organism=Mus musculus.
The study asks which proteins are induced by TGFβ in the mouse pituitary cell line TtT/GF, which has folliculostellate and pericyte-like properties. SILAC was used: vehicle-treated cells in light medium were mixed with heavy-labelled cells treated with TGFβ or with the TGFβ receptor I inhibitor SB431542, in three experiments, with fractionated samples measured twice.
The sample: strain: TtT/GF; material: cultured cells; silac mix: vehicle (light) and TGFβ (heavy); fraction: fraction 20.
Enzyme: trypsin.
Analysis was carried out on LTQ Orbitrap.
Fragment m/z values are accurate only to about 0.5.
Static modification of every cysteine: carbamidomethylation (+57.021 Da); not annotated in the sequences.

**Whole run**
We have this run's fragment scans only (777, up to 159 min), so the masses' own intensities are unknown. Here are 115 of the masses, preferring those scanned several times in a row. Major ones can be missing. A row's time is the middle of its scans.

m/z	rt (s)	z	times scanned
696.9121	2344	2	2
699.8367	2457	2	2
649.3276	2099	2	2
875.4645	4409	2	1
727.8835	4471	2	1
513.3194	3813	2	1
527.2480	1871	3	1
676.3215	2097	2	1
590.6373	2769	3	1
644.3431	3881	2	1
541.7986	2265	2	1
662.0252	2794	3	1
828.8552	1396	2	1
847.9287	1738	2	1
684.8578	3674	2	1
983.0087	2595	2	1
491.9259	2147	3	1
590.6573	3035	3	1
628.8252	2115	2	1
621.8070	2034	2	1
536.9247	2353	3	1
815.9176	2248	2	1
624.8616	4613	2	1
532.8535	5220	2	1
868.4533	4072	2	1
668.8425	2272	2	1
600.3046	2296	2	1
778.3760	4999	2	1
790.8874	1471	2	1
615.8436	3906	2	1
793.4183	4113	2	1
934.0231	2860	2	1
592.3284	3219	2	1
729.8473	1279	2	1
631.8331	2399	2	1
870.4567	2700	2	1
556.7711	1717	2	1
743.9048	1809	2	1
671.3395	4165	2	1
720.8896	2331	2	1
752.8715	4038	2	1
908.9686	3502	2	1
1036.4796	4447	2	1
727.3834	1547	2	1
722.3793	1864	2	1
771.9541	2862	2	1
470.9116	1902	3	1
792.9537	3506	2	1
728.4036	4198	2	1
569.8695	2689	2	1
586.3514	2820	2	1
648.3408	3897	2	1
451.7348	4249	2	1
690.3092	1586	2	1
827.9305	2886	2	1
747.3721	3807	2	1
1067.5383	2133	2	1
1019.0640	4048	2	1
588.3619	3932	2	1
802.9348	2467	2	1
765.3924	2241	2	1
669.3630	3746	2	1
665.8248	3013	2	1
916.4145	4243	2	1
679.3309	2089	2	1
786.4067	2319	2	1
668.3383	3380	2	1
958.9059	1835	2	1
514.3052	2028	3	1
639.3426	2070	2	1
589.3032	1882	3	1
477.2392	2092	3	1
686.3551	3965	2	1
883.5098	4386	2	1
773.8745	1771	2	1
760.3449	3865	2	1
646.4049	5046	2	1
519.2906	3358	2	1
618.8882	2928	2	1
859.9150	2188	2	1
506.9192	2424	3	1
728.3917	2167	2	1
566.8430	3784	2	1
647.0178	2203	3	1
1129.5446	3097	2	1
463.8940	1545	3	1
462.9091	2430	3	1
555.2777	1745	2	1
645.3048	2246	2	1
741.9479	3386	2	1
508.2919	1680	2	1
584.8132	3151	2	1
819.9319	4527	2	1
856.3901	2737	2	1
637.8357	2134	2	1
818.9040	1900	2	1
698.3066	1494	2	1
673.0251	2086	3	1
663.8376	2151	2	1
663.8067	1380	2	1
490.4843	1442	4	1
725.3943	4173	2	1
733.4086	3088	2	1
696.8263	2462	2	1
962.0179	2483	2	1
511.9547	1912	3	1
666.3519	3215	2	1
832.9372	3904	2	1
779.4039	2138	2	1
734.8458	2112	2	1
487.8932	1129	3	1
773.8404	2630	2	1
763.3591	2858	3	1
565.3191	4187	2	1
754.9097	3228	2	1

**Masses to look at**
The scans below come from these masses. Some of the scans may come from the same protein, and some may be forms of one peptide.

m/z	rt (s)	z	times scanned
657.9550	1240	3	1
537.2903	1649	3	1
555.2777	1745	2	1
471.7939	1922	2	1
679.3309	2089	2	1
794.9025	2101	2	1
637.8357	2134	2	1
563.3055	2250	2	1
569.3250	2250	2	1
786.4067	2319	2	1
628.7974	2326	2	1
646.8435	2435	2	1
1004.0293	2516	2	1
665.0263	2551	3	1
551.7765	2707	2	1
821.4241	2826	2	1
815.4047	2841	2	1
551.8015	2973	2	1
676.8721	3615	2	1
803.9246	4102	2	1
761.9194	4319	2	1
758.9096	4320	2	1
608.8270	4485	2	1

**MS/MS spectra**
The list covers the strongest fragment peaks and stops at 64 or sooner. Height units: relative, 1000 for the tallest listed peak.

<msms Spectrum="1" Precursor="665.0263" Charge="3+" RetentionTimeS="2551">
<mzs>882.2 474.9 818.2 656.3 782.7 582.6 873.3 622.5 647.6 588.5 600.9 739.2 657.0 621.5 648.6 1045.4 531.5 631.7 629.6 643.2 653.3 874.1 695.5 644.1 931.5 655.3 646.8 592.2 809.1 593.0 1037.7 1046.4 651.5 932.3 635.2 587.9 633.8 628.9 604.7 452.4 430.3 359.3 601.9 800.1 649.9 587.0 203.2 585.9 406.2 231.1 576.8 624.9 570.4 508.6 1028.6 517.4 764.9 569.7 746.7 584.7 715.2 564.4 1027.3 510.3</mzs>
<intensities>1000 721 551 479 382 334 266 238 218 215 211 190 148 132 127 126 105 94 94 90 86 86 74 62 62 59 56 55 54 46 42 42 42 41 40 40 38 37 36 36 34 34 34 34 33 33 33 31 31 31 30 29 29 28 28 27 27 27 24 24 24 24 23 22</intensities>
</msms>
Shortlist:
- MVQASSQSLLPPAQDR[Label:13C(6)]PR[Label:13C(6)] - 0.99
Ions assigned: a2 = 203.2, b2 = 231.1, b3 = 359.3, b4 = 430.3, y8++ = 474.9, b5 = 517.4, y9++ = 531.5, y10++ = 587.9, y17+++ = 621.5, y11-H2O++ = 622.5, y11++ = 631.7, b13++ = 656.3, y12++ = 695.5, y13++ = 739.2, y14++ = 782.7, y15++ = 818.2, y16-H2O++ or y16-NH3++ = 873.3, y16++ = 882.2, b10 = 1045.4, b10 iso1 = 1046.4

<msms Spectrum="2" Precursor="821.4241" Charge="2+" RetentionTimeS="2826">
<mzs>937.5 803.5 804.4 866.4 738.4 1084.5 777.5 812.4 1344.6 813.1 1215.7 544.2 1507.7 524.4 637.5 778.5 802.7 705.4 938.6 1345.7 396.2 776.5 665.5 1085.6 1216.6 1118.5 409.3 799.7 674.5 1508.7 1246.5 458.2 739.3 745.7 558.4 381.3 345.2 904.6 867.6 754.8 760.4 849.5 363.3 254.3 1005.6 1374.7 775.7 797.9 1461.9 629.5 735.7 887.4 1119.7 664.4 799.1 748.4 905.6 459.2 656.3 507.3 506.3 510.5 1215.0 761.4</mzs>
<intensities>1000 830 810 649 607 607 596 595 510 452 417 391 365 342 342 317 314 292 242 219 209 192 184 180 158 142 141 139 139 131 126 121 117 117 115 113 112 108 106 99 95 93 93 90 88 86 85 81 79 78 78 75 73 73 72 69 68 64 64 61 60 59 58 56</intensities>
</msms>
Shortlist:
- K[Label:13C(6)]YEMFAQTLQQSR[Label:13C(6)] - 0.99
Ions assigned: y3 = 396.2, b3-H2O = 409.3, y4-H2O = 506.3, y4-NH3 = 507.3, y4 = 524.4, b4 = 558.4, y5 = 637.5, b5 = 705.4, y6 = 738.4, y6 iso1 = 739.3, a6 = 748.4, y12++ = 754.8, b6 = 776.5, precursor-H2O++ = 812.4, y7-NH3 = 849.5, y7 = 866.4, y7 iso1 = 867.6, b7-NH3 = 887.4, b7 = 904.6, b7 iso1 = 905.6, y8 = 937.5, y8 iso1 = 938.6, b8 = 1005.6, y9 = 1084.5, y9 iso1 = 1085.6, b9 = 1118.5, b9 iso1 = 1119.7, y10 = 1215.7, y10 iso1 = 1216.6, b10 = 1246.5, y11 = 1344.6, y11 iso1 = 1345.7, b11 = 1374.7, b12 = 1461.9, y12 = 1507.7, y12 iso1 = 1508.7

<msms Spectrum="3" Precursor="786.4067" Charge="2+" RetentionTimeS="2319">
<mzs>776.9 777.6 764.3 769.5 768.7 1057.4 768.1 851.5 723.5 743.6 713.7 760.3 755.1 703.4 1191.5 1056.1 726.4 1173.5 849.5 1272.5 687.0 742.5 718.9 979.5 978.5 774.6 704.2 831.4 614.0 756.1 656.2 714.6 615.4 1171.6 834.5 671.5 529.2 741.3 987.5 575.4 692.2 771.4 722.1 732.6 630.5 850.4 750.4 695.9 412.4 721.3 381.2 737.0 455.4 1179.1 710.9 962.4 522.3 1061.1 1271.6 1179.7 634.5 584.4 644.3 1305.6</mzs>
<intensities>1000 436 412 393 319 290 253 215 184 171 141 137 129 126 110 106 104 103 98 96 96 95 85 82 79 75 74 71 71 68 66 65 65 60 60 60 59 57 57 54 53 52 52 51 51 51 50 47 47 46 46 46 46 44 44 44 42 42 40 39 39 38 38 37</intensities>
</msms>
Shortlist:
- YTGASLQGATQLNNK[Label:13C(6)] - 0.80
Ions assigned: y3 = 381.2, b6-H2O = 575.4, b7-H2O = 703.4, b7 = 721.3, y6 = 723.5, a8 = 750.4, b8-H2O = 760.3, precursor-H2O++ = 776.9, b9-H2O = 831.4, y8-NH3 = 834.5, b9 = 849.5, b9 iso1 = 850.4, y8 = 851.5, y9 = 979.5, b12-H2O = 1173.5, y11 = 1179.7, b12 = 1191.5, b13 = 1305.6

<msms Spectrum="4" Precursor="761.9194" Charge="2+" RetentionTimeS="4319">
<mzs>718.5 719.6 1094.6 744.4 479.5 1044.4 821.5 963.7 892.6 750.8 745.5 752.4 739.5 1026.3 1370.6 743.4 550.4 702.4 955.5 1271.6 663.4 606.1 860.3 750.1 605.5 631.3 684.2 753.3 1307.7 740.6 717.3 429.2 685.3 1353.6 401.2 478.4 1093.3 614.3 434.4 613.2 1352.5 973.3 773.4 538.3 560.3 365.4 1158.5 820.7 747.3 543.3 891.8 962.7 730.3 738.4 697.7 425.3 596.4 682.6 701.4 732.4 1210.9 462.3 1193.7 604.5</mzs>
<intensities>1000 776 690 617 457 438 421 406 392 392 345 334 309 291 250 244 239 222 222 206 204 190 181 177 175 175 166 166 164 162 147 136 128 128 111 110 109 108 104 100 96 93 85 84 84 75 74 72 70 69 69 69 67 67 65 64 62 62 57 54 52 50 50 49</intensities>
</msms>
Shortlist:
- SQNVMAAASIANIVK[Label:13C(6)] - 0.99
Ions assigned: y3 = 365.4, a4 = 401.2, b4 = 429.2, y4-NH3 = 462.3, y4 = 479.5, b5-NH3 = 543.3, y5 = 550.4, b5 = 560.3, b6-H2O = 613.2, b6-NH3 = 614.3, b6 = 631.3, y6 = 663.4, b7-H2O = 684.2, b7 = 702.4, y14++ = 718.5, y7-H2O = 732.4, y7 = 750.8, precursor-H2O++ = 752.4, b8 = 773.4, y8 = 821.5, b9 = 860.3, y9 = 892.6, b10-H2O = 955.5, y10 = 963.7, b10 = 973.3, b11-H2O = 1026.3, b11 = 1044.4, y11 = 1094.6, b12 = 1158.5, y12 = 1193.7, b13 = 1271.6, y13 = 1307.7, b14-NH3 = 1353.6, b14 = 1370.6

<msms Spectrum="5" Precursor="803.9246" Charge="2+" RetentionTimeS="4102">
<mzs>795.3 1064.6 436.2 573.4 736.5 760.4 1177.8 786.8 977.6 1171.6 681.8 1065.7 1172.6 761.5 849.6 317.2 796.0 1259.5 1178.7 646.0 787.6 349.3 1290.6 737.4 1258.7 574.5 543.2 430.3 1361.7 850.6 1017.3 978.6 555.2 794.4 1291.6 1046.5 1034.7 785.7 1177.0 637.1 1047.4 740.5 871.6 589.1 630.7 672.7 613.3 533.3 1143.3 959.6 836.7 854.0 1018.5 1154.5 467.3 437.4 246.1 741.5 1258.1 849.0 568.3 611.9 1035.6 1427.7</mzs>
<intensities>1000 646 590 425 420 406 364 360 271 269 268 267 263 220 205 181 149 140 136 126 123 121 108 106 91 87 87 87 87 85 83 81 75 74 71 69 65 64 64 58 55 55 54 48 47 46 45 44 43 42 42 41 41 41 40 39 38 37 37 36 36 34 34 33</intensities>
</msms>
Shortlist:
- NMALLSQLYHSPAR[Label:13C(6)] - 0.99
Ions assigned: b2 = 246.1, b3 = 317.2, y3 = 349.3, b4 = 430.3, y4 = 436.2, y4 iso1 = 437.4, b5 = 543.2, y5 = 573.4, y5 iso1 = 574.5, b6-NH3 = 613.3, y11++ = 646.0, y12++ = 681.8, y6 = 736.5, y6 iso1 = 737.4, b7-H2O = 740.5, precursor-H2O++ = 795.3, y7 = 849.6, y7 iso1 = 850.6, b8 = 871.6, y8-H2O = 959.6, y8 = 977.6, y8 iso1 = 978.6, b9 = 1034.7, b9 iso1 = 1035.6, y9-H2O = 1046.5, y9-H2O iso1 = 1047.4, y9 = 1064.6, y9 iso1 = 1065.7, b10-NH3 = 1154.5, b10 = 1171.6, y10 = 1177.8, y10 iso1 = 1178.7, b11 = 1258.7, y11 = 1290.6, y11 iso1 = 1291.6, y12 = 1361.7

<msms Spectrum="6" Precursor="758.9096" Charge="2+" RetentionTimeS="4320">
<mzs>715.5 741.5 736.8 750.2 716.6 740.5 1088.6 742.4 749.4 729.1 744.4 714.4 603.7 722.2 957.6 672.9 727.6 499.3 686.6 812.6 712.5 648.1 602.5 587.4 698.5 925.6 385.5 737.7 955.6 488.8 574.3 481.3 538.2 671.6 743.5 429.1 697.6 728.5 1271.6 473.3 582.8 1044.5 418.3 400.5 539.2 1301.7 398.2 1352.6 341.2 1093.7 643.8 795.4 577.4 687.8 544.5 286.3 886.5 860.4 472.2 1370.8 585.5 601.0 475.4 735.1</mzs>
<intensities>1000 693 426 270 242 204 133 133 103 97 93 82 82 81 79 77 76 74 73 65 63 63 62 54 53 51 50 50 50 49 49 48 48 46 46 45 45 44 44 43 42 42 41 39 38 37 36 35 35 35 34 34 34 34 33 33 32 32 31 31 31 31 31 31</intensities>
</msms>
Against scan 4, this peptide measures about 6.02 Da lighter. The peaks in common include scan 4's b4, b9, b11, b13 and b14. Moved by the same mass: that scan's y4 to 473.3, y5 to 544.5, y7 to 744.4, y9 to 886.5, y10 to 957.6.
Shortlist:
- SQNVMAAASIANIVK - 0.99
Ions assigned: y3-H2O = 341.2, b4 = 429.1, y4 = 473.3, y5 = 544.5, y14++ = 715.5, y7 = 744.4, precursor-H2O++ = 750.2, b9 = 860.4, y9 = 886.5, b10-H2O = 955.6, y10 = 957.6, b11 = 1044.5, y11 = 1088.6, b13 = 1271.6, y13 = 1301.7, b14-H2O = 1352.6, b14 = 1370.8

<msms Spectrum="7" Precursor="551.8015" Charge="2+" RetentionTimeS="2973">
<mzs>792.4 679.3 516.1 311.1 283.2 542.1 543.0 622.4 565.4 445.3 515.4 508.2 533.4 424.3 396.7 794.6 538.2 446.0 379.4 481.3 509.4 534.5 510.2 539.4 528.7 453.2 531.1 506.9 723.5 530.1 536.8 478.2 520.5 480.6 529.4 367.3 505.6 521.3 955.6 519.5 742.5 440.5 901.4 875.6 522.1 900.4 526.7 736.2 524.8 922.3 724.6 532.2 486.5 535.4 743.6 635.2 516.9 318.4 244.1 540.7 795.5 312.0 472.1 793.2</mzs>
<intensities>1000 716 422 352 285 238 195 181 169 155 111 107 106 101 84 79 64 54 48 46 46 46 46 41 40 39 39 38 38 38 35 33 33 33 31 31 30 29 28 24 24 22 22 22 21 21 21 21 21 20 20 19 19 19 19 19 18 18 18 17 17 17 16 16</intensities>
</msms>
Shortlist:
- FYLGGPTSVR[Label:13C(6)] - 0.99
Ions assigned: a2 or y5++ = 283.2, b2 = 311.1, y3 = 367.3, y8++ = 396.7, b3 = 424.3, a4 = 453.2, b4 = 481.3, b5 = 538.2, y5 = 565.4, y6 = 622.4, y7 = 679.3, y8 = 792.4, y8 iso1 = 793.2, b9 = 922.3, y9 = 955.6

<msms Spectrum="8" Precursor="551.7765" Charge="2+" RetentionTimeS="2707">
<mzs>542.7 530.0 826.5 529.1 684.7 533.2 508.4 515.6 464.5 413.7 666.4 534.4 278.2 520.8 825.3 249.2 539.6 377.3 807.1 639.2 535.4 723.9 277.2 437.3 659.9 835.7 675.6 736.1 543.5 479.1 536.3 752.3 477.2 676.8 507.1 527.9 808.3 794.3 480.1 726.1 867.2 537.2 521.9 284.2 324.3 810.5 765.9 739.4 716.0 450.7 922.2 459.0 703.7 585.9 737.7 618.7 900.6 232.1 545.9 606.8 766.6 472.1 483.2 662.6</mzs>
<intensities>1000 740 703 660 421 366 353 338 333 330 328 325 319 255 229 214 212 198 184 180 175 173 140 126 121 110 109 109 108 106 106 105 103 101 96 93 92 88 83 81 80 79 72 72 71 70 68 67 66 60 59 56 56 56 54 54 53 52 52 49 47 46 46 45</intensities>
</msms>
Shortlist:
- YLCMASVPR[Label:13C(6)] - 0.99
Ions assigned: a2 = 249.2, b2 = 277.2, y2 = 278.2, y3 = 377.3, y7++ = 413.7, b3 = 437.3, y4 = 464.5, y5 = 535.4, precursor-H2O++ = 542.7, b5 = 639.2, y6 = 666.4, b7 = 825.3, y7 = 826.5

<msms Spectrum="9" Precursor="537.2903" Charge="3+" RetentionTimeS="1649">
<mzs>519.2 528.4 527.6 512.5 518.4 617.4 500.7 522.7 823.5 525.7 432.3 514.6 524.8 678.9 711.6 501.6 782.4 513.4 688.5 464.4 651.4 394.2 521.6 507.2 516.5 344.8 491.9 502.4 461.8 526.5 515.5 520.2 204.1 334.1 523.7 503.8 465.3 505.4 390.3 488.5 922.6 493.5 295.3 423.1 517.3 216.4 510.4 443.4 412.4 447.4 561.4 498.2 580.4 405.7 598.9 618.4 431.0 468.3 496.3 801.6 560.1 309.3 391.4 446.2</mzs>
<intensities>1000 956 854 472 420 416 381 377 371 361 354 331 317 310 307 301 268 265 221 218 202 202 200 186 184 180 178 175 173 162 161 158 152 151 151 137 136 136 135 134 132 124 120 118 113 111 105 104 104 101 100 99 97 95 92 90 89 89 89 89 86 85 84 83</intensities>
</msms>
Shortlist:
- TSFR[Label:13C(6)]PVEVAGQHGGR[Label:13C(6)] - 0.99
Ions assigned: y3 = 295.3, y6++ = 309.3, y7++ = 344.8, y8++ = 394.2, b7++ = 412.4, y4 = 432.3, b8++ = 461.8, b4 = 498.2, b10++ = 525.7, y6 = 617.4, y6 iso1 = 618.4, y7 = 688.5, y13++ = 711.6, b7 = 823.5, b8 = 922.6

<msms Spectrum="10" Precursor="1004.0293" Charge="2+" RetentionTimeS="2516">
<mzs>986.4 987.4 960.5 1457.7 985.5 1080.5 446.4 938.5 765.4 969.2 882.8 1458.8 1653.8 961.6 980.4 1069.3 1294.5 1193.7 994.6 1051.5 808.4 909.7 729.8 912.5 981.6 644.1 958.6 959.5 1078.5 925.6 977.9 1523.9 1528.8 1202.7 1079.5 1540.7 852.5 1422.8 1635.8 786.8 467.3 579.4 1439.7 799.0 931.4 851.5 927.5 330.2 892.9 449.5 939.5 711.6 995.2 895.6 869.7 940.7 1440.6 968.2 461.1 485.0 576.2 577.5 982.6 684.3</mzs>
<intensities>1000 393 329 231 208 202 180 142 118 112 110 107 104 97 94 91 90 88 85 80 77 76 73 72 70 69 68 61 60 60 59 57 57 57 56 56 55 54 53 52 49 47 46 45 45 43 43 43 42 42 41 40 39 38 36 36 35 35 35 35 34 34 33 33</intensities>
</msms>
Shortlist:
- QAAAAATQTIAASQNAAISNK[Label:13C(6)] - 0.99
Ions assigned: y8 = 851.5, b10 = 927.5, y9 = 938.5, y9 iso1 = 939.5, b11-H2O = 980.4, b12-H2O = 1051.5, b12 = 1069.3, y11 = 1080.5, y12 = 1193.7, y13 = 1294.5, y14 = 1422.8, b17 = 1540.7, b18-H2O = 1635.8, b18 = 1653.8

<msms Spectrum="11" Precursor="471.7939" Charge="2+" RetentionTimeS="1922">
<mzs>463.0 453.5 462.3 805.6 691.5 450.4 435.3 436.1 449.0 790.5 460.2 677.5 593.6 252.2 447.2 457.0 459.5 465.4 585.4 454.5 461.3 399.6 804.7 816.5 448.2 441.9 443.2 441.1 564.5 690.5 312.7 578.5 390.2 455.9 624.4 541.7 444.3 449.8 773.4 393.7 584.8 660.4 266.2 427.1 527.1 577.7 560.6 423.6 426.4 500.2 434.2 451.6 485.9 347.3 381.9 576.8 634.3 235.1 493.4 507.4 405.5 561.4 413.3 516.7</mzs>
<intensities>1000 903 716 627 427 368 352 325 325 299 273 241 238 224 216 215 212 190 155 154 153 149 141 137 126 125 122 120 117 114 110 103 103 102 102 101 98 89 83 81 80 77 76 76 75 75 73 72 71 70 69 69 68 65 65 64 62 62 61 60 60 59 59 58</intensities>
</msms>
Shortlist:
- HNIQALLK[Label:13C(6)] - 0.99
Ions assigned: b2-NH3 = 235.1, b2 = 252.2, y2 = 266.2, b3-H2O = 347.3, y4 = 450.4, precursor-H2O++ = 463.0, b4 = 493.4, y5 = 578.5, b6-NH3 = 660.4, b6 = 677.5, y6 = 691.5, b7-NH3 = 773.4, b7 = 790.5, y7 = 805.6

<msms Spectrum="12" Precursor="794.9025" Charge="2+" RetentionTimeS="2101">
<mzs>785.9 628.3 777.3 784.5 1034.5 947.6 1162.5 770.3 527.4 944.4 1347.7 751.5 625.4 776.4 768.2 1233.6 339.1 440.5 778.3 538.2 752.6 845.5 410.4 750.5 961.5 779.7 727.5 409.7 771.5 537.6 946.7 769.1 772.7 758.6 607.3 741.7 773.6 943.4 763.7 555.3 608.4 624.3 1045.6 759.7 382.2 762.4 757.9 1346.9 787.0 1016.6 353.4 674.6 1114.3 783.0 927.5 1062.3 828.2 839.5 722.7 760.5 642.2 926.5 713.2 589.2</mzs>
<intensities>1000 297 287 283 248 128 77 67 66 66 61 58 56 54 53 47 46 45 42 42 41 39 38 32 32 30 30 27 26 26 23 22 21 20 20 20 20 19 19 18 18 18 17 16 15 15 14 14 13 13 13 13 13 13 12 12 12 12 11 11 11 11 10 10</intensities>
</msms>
Shortlist:
- QLNAQSYGVTSSTAR[Label:13C(6)] - 0.99
Ions assigned: b3-NH3 = 339.1, b4-NH3 = 410.4, y4 = 440.5, b5-NH3 = 538.2, b6-NH3 = 625.4, y6 = 628.3, y7 = 727.5, a7 = 777.3, y8 = 784.5, precursor-H2O++ = 785.9, b8-NH3 = 845.5, b9-NH3 = 944.4, y9 = 947.6, b9 = 961.5, y10 = 1034.5, y11 = 1162.5, y12 = 1233.6, y13 = 1347.7

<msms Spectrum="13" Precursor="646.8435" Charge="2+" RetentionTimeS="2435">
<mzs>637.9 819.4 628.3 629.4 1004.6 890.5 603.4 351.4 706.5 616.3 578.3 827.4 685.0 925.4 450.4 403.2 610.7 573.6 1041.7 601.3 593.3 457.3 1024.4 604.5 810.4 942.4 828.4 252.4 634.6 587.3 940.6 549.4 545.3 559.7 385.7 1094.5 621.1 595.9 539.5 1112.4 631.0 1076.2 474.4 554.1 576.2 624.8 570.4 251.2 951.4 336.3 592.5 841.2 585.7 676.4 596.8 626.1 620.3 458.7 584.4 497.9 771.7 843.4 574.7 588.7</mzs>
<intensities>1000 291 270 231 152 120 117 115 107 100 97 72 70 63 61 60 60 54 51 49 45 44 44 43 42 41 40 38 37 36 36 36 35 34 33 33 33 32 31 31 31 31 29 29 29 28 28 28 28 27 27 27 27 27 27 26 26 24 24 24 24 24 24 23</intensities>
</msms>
Shortlist:
- CQNALQQVVAR[Label:13C(6)] - 0.99
Ions assigned: y2 = 252.4, y3 = 351.4, b3 = 403.2, y4 = 450.4, b4-NH3 = 457.3, b4 = 474.4, y5 = 578.3, b5 = 587.3, precursor-H2O++ = 637.9, y6 = 706.5, y7 = 819.4, b7 = 843.4, y8 = 890.5, b8-NH3 = 925.4, b8 = 942.4, y9 = 1004.6, b9 = 1041.7, b10-H2O = 1094.5

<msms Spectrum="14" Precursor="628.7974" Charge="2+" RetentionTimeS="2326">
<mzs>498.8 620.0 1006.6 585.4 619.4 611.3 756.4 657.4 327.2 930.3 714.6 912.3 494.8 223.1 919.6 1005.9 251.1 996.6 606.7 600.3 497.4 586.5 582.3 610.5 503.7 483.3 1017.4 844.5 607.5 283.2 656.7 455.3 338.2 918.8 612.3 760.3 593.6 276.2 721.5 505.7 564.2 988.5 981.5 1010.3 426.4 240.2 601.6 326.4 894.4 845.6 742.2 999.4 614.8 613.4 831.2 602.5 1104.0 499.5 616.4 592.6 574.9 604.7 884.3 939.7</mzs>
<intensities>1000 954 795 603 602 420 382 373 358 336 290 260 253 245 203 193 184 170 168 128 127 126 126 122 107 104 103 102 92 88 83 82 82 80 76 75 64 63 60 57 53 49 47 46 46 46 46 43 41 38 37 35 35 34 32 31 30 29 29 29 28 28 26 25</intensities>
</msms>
Shortlist:
- SYSYVCGISSK[Label:13C(6)] - 0.99
Ions assigned: a2 or y2-NH3 = 223.1, y2 = 240.2, b2 = 251.1, y3 = 327.2, b3 = 338.2, b4-H2O = 483.3, y9-H2O++ = 494.8, y5 = 497.4, y9++ = 503.7, b5-H2O = 582.3, y10++ = 585.4, b5 = 600.3, precursor-H2O++ = 620.0, y6 = 657.4, y7 = 756.4, b6 = 760.3, y8 = 919.6, b8 = 930.3, y9-H2O = 988.5, b9-H2O = 999.4, y9 = 1006.6, b9 = 1017.4

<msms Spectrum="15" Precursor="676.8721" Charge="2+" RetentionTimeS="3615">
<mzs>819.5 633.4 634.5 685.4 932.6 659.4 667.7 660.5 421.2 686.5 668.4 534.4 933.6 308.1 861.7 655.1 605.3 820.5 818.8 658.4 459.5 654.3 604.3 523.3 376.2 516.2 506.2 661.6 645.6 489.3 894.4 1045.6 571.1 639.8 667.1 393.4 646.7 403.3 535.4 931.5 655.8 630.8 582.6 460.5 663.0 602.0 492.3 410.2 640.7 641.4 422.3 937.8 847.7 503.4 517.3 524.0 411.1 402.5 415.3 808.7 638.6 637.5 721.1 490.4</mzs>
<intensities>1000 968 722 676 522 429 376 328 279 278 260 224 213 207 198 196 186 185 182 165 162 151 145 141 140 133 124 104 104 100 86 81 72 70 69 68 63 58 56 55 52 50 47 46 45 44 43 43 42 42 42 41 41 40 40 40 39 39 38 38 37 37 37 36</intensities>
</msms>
Shortlist:
- SGYLLK[Label:13C(6)]PEFMR[Label:13C(6)] - 0.99
Ions assigned: b3 = 308.1, b4-H2O = 403.3, b4 = 421.2, b4 iso1 = 422.3, b5-H2O = 516.2, b5-H2O iso1 = 517.3, y8++ = 523.3, b5 = 534.4, b5 iso1 = 535.4, y10++ = 633.4, precursor-H2O++ = 667.7, y5 = 685.4, y5 iso1 = 686.5, y6 = 819.5, y6 iso1 = 820.5, b8 = 894.4, y7 = 932.6, y7 iso1 = 933.6, y8 = 1045.6

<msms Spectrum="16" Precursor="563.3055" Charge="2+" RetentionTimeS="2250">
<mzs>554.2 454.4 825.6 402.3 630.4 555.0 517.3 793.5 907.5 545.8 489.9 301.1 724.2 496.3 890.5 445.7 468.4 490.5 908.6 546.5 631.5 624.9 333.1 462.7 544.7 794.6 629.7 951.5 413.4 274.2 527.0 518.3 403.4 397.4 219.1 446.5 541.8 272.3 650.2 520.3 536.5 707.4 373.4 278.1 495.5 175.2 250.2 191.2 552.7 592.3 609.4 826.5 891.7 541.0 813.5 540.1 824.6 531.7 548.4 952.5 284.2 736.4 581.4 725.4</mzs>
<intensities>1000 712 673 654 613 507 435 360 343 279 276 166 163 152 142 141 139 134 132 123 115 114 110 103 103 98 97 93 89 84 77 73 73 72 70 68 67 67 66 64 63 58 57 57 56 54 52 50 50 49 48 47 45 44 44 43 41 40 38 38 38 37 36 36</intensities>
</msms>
Shortlist:
- FANYIDKVR - 0.99
Ions assigned: y1 = 175.2, a2 = 191.2, b2 = 219.1, y2 = 274.2, b3 = 333.1, y6++ = 397.4, y3 = 402.3, y3 iso1 = 403.4, y7++ = 454.4, y8++ = 489.9, b4 = 496.3, y4 = 517.3, y4 iso1 = 518.3, precursor-H2O++ = 554.2, b5-NH3 = 592.3, b5 = 609.4, y5 = 630.4, y5 iso1 = 631.5, b6-NH3 = 707.4, b6 = 724.2, b6 iso1 = 725.4, y6 = 793.5, y6 iso1 = 794.6, y7-NH3 = 890.5, y7-NH3 iso1 = 891.7, y7 = 907.5, y7 iso1 = 908.6, b8 = 951.5, b8 iso1 = 952.5

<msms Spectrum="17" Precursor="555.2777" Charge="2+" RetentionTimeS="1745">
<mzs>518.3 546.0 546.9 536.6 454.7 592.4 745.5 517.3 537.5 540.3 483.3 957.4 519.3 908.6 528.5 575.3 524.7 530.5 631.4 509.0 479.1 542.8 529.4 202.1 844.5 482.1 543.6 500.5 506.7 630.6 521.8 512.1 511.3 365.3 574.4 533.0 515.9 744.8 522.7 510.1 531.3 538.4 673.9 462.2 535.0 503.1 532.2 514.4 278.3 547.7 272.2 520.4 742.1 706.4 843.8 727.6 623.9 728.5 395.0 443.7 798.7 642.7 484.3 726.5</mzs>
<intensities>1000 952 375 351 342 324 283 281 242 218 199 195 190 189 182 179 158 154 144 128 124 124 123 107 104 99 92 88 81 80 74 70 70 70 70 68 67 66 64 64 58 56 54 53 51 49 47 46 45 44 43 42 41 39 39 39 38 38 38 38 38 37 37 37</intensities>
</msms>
Shortlist:
- SNYNLPMHK[Label:13C(6)] - 0.99
Ions assigned: b2 = 202.1, y2-H2O = 272.2, b3 = 365.3, y7++ = 454.7, b4-NH3 = 462.2, b4 = 479.1, y4 = 518.3, y4 iso1 = 519.3, precursor-H2O++ = 546.0, b5-H2O = 574.4, b5-NH3 = 575.3, b5 = 592.4, y5 = 631.4, y6 = 745.5, y7 = 908.6, b8 = 957.4

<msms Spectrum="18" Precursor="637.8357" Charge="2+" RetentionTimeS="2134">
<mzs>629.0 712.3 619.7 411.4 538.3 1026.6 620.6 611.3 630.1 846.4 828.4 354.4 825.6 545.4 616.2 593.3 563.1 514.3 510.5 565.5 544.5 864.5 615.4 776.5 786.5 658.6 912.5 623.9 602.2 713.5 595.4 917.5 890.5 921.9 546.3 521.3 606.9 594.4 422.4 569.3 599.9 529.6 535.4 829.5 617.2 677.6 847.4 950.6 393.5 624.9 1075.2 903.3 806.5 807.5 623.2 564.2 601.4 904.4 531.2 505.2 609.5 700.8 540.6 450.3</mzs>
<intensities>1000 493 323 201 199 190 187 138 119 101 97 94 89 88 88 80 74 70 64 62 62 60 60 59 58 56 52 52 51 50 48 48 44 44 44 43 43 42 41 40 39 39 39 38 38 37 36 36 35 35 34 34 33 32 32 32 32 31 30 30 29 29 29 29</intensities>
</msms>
Shortlist:
- FTNSLTTVGSNK[Label:13C(6)] - 0.99
Ions assigned: y3 = 354.4, y4 = 411.4, a4 = 422.4, b4 = 450.3, y5 = 510.5, a5 = 535.4, b5-H2O = 545.4, y6-H2O = 593.3, y6 = 611.3, precursor-H2O++ = 629.0, y7 = 712.3, y8 = 825.6, b8-H2O = 846.4, b8 = 864.5, y9 = 912.5, y10 = 1026.6

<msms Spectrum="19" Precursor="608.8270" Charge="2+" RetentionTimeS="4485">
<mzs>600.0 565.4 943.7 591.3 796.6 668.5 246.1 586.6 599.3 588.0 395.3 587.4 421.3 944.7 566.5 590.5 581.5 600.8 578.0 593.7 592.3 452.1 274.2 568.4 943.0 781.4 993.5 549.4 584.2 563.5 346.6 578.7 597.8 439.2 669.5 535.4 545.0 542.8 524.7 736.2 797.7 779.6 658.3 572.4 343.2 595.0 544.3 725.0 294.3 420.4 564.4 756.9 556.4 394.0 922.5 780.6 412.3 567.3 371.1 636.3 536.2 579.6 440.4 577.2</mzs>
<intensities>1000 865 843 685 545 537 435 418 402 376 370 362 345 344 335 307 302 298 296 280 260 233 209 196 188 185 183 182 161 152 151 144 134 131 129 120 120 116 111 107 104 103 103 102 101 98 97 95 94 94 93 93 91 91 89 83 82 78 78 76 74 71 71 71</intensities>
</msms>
Shortlist:
- CLFQSPLFAK[Label:13C(6)] - 0.99
Ions assigned: a2 = 246.1, b2 = 274.2, b3 = 421.3, b4 = 549.4, y5 = 581.5, precursor-H2O++ = 600.0, b5 = 636.3, y6 = 668.5, y6 iso1 = 669.5, y7 = 796.6, y7 iso1 = 797.7, y8 = 943.7, y8 iso1 = 944.7, b8 = 993.5

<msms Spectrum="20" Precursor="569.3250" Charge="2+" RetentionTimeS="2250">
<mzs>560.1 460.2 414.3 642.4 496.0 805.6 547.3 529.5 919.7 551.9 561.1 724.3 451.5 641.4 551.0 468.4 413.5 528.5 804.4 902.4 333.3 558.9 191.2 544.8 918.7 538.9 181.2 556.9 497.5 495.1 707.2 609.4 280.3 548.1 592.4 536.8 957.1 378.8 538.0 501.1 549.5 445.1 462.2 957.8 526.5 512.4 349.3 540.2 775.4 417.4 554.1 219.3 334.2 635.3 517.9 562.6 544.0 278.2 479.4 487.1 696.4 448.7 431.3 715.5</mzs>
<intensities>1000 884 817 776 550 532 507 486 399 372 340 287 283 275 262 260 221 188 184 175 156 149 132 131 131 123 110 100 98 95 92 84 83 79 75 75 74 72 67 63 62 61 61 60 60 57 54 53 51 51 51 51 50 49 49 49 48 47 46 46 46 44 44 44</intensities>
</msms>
Against scan 16, this peptide measures about 12.04 Da heavier. Shared peaks include scan 16's b2, b3, b5 and b6. Moved by the same mass: scan 16's y3 to 414.3, y4 to 529.5, y5 to 642.4, y6 to 805.6, y7 to 919.7.
Shortlist:
- FANYIDK[Label:13C(6)]VR[Label:13C(6)] - 0.99
Ions assigned: y1 = 181.2, a2 = 191.2, b2 = 219.3, y2 = 280.3, b3 = 333.3, y3 = 414.3, y7-H2O++ = 451.5, y7++ = 460.2, y8++ = 496.0, y4-NH3 = 512.4, y4 = 529.5, precursor-H2O++ = 560.1, b5-NH3 = 592.4, b5 = 609.4, y5 = 642.4, a6 = 696.4, b6 = 724.3, y6 = 805.6, y7 = 919.7, b8 = 957.8

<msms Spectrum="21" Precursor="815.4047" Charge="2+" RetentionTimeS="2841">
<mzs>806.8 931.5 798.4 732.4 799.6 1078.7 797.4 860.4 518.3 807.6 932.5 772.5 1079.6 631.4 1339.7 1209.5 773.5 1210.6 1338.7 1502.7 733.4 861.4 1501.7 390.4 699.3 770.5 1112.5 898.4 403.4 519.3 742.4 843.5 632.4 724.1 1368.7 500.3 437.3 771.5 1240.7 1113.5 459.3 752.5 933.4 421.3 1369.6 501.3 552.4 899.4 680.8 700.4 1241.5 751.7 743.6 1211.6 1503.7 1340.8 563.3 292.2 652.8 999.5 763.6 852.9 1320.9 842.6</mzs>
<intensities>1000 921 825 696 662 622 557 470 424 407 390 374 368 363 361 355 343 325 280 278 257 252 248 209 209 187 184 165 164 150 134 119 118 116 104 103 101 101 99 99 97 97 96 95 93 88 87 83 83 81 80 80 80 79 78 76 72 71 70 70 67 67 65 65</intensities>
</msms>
Shortlist:
- KYEMFAQTLQQSR - 0.99
Ions assigned: b2 = 292.2, y3 = 390.4, b3-H2O = 403.4, b3 = 421.3, y4-H2O or b8++ = 500.3, y4 = 518.3, y4 iso1 = 519.3, b4 = 552.4, y5 = 631.4, y5 iso1 = 632.4, b5 = 699.3, b5 iso1 = 700.4, y6 = 732.4, y6 iso1 = 733.4, a6 or y12-H2O++ = 742.4, y12++ = 751.7, b6-H2O = 752.5, b6 = 770.5, b6 iso1 = 771.5, precursor-H2O++ = 806.8, y7-H2O = 842.6, y7-NH3 = 843.5, y7 = 860.4, y7 iso1 = 861.4, b7 = 898.4, b7 iso1 = 899.4, y8 = 931.5, y8 iso1 = 932.5, b8 = 999.5, y9 = 1078.7, y9 iso1 = 1079.6, b9 = 1112.5, b9 iso1 = 1113.5, y10 = 1209.5, y10 iso1 = 1210.6, b10 = 1240.7, y11-H2O = 1320.9, y11 = 1338.7, b11 = 1368.7, b11 iso1 = 1369.6, y12 = 1501.7, y12 iso1 = 1502.7

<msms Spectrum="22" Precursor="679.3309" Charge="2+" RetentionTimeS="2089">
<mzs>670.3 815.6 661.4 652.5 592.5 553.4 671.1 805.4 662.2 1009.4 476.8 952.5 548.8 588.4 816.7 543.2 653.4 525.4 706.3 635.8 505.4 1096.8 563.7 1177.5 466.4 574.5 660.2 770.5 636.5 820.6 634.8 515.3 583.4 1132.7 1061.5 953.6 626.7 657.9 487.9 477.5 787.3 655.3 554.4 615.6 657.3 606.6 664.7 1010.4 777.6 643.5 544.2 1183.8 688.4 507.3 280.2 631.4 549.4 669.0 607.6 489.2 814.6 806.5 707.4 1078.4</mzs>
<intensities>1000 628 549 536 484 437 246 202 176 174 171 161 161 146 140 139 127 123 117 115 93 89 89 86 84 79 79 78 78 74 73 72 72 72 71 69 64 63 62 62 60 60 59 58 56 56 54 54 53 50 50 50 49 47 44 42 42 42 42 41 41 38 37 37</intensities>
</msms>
Shortlist:
- SSSSGHYVSWVR[Label:13C(6)] - 0.99
Ions assigned: y2 = 280.2, y3 = 466.4, y7++ = 476.8, y8++ = 505.4, b6-H2O = 525.4, b6 = 543.2, b6 iso1 = 544.2, y9++ = 548.8, y4 = 553.4, y4 iso1 = 554.4, y10++ = 592.5, y11++ = 635.8, y5 = 652.5, y5 iso1 = 653.4, precursor-H2O++ = 670.3, b7-H2O = 688.4, b7 = 706.3, b7 iso1 = 707.4, b8-H2O = 787.3, b8 = 805.4, b8 iso1 = 806.5, y6 = 815.6, y6 iso1 = 816.7, y7 = 952.5, y7 iso1 = 953.6, y8 = 1009.4, y8 iso1 = 1010.4, b10 = 1078.4, y9 = 1096.8, b11 = 1177.5, y10 = 1183.8

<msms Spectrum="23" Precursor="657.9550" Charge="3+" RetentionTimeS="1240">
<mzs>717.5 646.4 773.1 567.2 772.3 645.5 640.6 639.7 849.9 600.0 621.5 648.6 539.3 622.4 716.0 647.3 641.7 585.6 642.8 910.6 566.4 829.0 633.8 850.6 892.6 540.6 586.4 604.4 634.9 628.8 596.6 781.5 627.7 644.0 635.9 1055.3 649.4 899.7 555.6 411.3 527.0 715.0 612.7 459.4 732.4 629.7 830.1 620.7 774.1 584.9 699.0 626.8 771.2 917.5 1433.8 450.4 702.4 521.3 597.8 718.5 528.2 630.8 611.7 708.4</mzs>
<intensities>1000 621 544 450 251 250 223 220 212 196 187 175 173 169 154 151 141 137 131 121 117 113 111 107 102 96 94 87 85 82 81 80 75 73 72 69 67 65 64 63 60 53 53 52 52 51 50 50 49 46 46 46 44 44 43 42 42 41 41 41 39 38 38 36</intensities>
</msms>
Shortlist:
- SSVHQPGSHYCQGCAYK[Label:13C(6)] - 0.99
Ions assigned: b4 = 411.3, b9++ = 459.4, y8++ = 528.2, b5 = 539.3, b10++ = 540.6, y14+++ = 567.2, y9++ = 596.6, y15+++ = 600.0, y5 = 604.4, b11++ = 620.7, y10++ = 640.6, y12-H2O++ = 708.4, y12++ = 717.5, y6 = 732.4, y13-H2O++ = 772.3, y13++ = 781.5, b15++ = 829.0, y14++ = 849.9, y7 = 892.6, y15++ = 899.7, b16++ = 910.6, b9 = 917.5, y8 = 1055.3, y12 = 1433.8

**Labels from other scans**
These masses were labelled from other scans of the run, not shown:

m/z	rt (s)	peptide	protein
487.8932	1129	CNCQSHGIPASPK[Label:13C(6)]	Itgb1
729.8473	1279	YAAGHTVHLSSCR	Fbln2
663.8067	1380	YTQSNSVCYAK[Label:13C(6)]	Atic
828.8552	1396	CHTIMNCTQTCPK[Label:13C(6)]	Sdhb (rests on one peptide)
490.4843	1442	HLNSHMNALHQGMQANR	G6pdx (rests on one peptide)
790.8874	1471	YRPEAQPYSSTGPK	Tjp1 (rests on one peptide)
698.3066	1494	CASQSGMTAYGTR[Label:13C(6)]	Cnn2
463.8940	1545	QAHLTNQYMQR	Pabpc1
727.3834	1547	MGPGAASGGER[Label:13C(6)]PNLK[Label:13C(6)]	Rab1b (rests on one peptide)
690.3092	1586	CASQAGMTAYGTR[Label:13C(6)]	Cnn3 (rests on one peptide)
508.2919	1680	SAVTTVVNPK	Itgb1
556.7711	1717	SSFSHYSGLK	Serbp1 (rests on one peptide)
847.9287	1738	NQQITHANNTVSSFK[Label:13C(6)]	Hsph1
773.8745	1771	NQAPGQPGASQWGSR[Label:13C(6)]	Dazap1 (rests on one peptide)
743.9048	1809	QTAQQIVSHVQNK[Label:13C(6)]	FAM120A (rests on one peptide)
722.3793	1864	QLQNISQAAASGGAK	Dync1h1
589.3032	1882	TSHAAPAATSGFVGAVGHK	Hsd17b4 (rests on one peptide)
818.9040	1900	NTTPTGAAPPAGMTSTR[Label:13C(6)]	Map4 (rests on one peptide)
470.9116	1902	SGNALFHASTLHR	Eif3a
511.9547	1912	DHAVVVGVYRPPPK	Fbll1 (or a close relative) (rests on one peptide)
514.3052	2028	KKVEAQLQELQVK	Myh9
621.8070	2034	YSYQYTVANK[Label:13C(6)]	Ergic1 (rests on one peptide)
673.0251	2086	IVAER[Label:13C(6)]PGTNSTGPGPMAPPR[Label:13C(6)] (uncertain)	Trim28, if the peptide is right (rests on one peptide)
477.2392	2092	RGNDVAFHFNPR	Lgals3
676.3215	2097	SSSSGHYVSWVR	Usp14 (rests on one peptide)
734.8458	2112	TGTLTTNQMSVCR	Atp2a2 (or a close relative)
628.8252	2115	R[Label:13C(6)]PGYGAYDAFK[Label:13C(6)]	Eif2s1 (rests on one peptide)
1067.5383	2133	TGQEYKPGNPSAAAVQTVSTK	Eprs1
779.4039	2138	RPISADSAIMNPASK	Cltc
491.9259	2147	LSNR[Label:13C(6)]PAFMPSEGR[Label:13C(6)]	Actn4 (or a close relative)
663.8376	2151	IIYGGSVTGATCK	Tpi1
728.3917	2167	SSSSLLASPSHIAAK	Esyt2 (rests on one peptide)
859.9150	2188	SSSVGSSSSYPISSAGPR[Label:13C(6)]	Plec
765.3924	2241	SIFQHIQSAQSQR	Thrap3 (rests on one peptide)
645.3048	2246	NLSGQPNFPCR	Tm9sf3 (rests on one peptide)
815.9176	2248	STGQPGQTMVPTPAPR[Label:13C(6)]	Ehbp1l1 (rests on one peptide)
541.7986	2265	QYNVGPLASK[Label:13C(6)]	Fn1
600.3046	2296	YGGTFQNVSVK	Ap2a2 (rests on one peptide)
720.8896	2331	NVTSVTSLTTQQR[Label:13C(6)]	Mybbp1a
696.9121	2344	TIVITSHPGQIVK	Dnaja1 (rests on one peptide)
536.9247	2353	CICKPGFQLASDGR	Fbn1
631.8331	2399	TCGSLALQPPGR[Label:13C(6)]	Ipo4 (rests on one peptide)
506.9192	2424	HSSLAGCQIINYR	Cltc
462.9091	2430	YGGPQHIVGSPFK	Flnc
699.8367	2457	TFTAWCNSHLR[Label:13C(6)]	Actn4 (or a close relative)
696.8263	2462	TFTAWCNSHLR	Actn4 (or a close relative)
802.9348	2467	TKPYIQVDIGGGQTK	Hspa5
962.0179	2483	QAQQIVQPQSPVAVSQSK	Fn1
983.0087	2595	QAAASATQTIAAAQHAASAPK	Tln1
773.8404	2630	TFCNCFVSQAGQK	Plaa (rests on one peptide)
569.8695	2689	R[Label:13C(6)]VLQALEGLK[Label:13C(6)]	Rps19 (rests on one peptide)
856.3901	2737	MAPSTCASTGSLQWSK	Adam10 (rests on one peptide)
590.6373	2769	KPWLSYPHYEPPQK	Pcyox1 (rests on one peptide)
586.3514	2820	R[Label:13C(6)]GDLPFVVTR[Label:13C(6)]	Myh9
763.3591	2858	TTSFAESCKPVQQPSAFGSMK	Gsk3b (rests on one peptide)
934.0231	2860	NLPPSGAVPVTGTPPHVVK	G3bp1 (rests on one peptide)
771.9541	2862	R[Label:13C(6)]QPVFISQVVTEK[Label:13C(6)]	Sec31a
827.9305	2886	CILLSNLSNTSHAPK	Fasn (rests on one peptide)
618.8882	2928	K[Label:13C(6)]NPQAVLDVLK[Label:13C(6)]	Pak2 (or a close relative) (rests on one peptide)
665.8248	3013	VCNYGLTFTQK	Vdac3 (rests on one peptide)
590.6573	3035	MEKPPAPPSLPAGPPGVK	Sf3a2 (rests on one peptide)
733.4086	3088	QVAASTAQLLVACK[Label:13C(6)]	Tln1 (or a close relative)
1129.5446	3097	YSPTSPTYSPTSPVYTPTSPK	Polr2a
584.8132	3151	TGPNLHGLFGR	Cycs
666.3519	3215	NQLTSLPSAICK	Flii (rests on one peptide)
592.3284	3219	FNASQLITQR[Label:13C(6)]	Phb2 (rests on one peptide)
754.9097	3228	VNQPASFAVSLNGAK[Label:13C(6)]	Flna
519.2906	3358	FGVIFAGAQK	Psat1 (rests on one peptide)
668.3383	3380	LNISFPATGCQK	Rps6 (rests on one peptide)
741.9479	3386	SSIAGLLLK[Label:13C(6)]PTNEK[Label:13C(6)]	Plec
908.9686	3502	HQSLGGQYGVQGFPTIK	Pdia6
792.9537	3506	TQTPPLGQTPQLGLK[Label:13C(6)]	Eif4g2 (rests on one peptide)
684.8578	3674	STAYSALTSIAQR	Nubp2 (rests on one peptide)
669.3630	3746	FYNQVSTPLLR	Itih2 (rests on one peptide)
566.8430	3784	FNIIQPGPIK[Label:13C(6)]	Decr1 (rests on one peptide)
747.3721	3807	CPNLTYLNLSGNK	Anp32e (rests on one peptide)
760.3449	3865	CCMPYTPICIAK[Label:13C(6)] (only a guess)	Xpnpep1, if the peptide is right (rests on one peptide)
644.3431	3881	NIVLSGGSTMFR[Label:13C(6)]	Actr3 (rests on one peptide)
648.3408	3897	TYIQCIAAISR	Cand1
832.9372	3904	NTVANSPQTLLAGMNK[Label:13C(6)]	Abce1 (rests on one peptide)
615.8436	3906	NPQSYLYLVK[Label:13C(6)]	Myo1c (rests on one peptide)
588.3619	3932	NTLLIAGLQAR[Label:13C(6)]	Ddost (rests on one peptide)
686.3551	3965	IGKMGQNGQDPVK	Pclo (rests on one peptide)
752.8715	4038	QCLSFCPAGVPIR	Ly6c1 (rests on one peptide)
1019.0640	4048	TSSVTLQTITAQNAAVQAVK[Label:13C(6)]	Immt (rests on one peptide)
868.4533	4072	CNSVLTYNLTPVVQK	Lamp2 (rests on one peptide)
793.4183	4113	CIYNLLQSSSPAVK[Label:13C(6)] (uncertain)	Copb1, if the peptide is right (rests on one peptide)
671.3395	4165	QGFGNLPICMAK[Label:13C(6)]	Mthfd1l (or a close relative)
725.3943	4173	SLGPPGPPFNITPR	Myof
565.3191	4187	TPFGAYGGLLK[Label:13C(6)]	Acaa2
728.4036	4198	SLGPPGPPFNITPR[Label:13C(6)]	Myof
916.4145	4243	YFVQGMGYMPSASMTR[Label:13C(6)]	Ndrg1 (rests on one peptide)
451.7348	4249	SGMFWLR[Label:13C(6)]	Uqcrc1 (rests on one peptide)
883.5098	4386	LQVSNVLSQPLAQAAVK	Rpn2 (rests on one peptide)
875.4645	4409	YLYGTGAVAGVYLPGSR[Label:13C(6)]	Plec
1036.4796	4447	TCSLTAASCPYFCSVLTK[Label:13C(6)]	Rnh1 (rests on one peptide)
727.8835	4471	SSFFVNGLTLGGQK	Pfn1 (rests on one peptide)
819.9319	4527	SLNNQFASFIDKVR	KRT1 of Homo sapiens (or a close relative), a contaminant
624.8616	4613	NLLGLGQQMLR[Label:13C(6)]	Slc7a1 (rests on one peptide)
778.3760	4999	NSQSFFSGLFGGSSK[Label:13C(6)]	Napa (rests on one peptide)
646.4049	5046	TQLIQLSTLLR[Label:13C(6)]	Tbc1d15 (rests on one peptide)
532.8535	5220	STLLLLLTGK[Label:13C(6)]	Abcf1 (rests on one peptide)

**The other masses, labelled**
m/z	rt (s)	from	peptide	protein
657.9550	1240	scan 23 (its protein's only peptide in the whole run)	SSVHQPGSHYCQGCAYK[Label:13C(6)]	Cript (rests on one peptide)
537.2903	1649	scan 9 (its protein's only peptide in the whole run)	TSFR[Label:13C(6)]PVEVAGQHGGR[Label:13C(6)]	Casc3 (rests on one peptide)
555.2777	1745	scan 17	SNYNLPMHK[Label:13C(6)]	Rpl4
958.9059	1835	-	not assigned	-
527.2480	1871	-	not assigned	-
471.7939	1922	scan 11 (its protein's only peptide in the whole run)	HNIQALLK[Label:13C(6)]	Prkar1a (rests on one peptide)
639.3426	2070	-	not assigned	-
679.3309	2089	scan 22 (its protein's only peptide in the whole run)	SSSSGHYVSWVR[Label:13C(6)]	Usp14 (rests on one peptide)
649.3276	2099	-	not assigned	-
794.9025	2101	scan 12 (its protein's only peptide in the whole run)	QLNAQSYGVTSSTAR[Label:13C(6)]	Nup153 (rests on one peptide)
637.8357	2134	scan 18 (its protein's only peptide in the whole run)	FTNSLTTVGSNK[Label:13C(6)]	Fam114a1 (rests on one peptide)
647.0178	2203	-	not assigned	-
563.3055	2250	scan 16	FANYIDKVR	Vim
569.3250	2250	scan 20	FANYIDK[Label:13C(6)]VR[Label:13C(6)]	Vim
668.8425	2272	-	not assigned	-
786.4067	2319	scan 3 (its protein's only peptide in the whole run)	YTGASLQGATQLNNK[Label:13C(6)] (uncertain)	Hdac3, if the peptide is right (rests on one peptide)
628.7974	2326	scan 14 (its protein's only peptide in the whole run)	SYSYVCGISSK[Label:13C(6)]	Gmps (rests on one peptide)
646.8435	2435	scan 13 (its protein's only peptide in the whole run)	CQNALQQVVAR[Label:13C(6)]	Gfpt1 (rests on one peptide)
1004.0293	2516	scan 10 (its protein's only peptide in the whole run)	QAAAAATQTIAASQNAAISNK[Label:13C(6)]	Tln2 (rests on one peptide)
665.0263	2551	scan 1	MVQASSQSLLPPAQDR[Label:13C(6)]PR[Label:13C(6)]	Srrm2
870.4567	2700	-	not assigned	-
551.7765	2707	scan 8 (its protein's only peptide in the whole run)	YLCMASVPR[Label:13C(6)]	Mcam (rests on one peptide)
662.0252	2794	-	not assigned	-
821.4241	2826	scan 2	K[Label:13C(6)]YEMFAQTLQQSR[Label:13C(6)]	Vcp
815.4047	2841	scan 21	KYEMFAQTLQQSR	Vcp
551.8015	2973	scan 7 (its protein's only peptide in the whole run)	FYLGGPTSVR[Label:13C(6)]	Samm50 (rests on one peptide)
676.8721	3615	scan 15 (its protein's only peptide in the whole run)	SGYLLK[Label:13C(6)]PEFMR[Label:13C(6)]	Plcb3 (rests on one peptide)
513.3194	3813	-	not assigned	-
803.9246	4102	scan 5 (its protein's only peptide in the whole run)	NMALLSQLYHSPAR[Label:13C(6)]	Elavl1 (rests on one peptide)
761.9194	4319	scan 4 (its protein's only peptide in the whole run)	SQNVMAAASIANIVK[Label:13C(6)]	Tcp1 (rests on one peptide)
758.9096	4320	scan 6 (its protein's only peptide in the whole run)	SQNVMAAASIANIVK	Tcp1 (rests on one peptide)
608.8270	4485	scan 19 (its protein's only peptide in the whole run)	CLFQSPLFAK[Label:13C(6)]	Carm1 (rests on one peptide)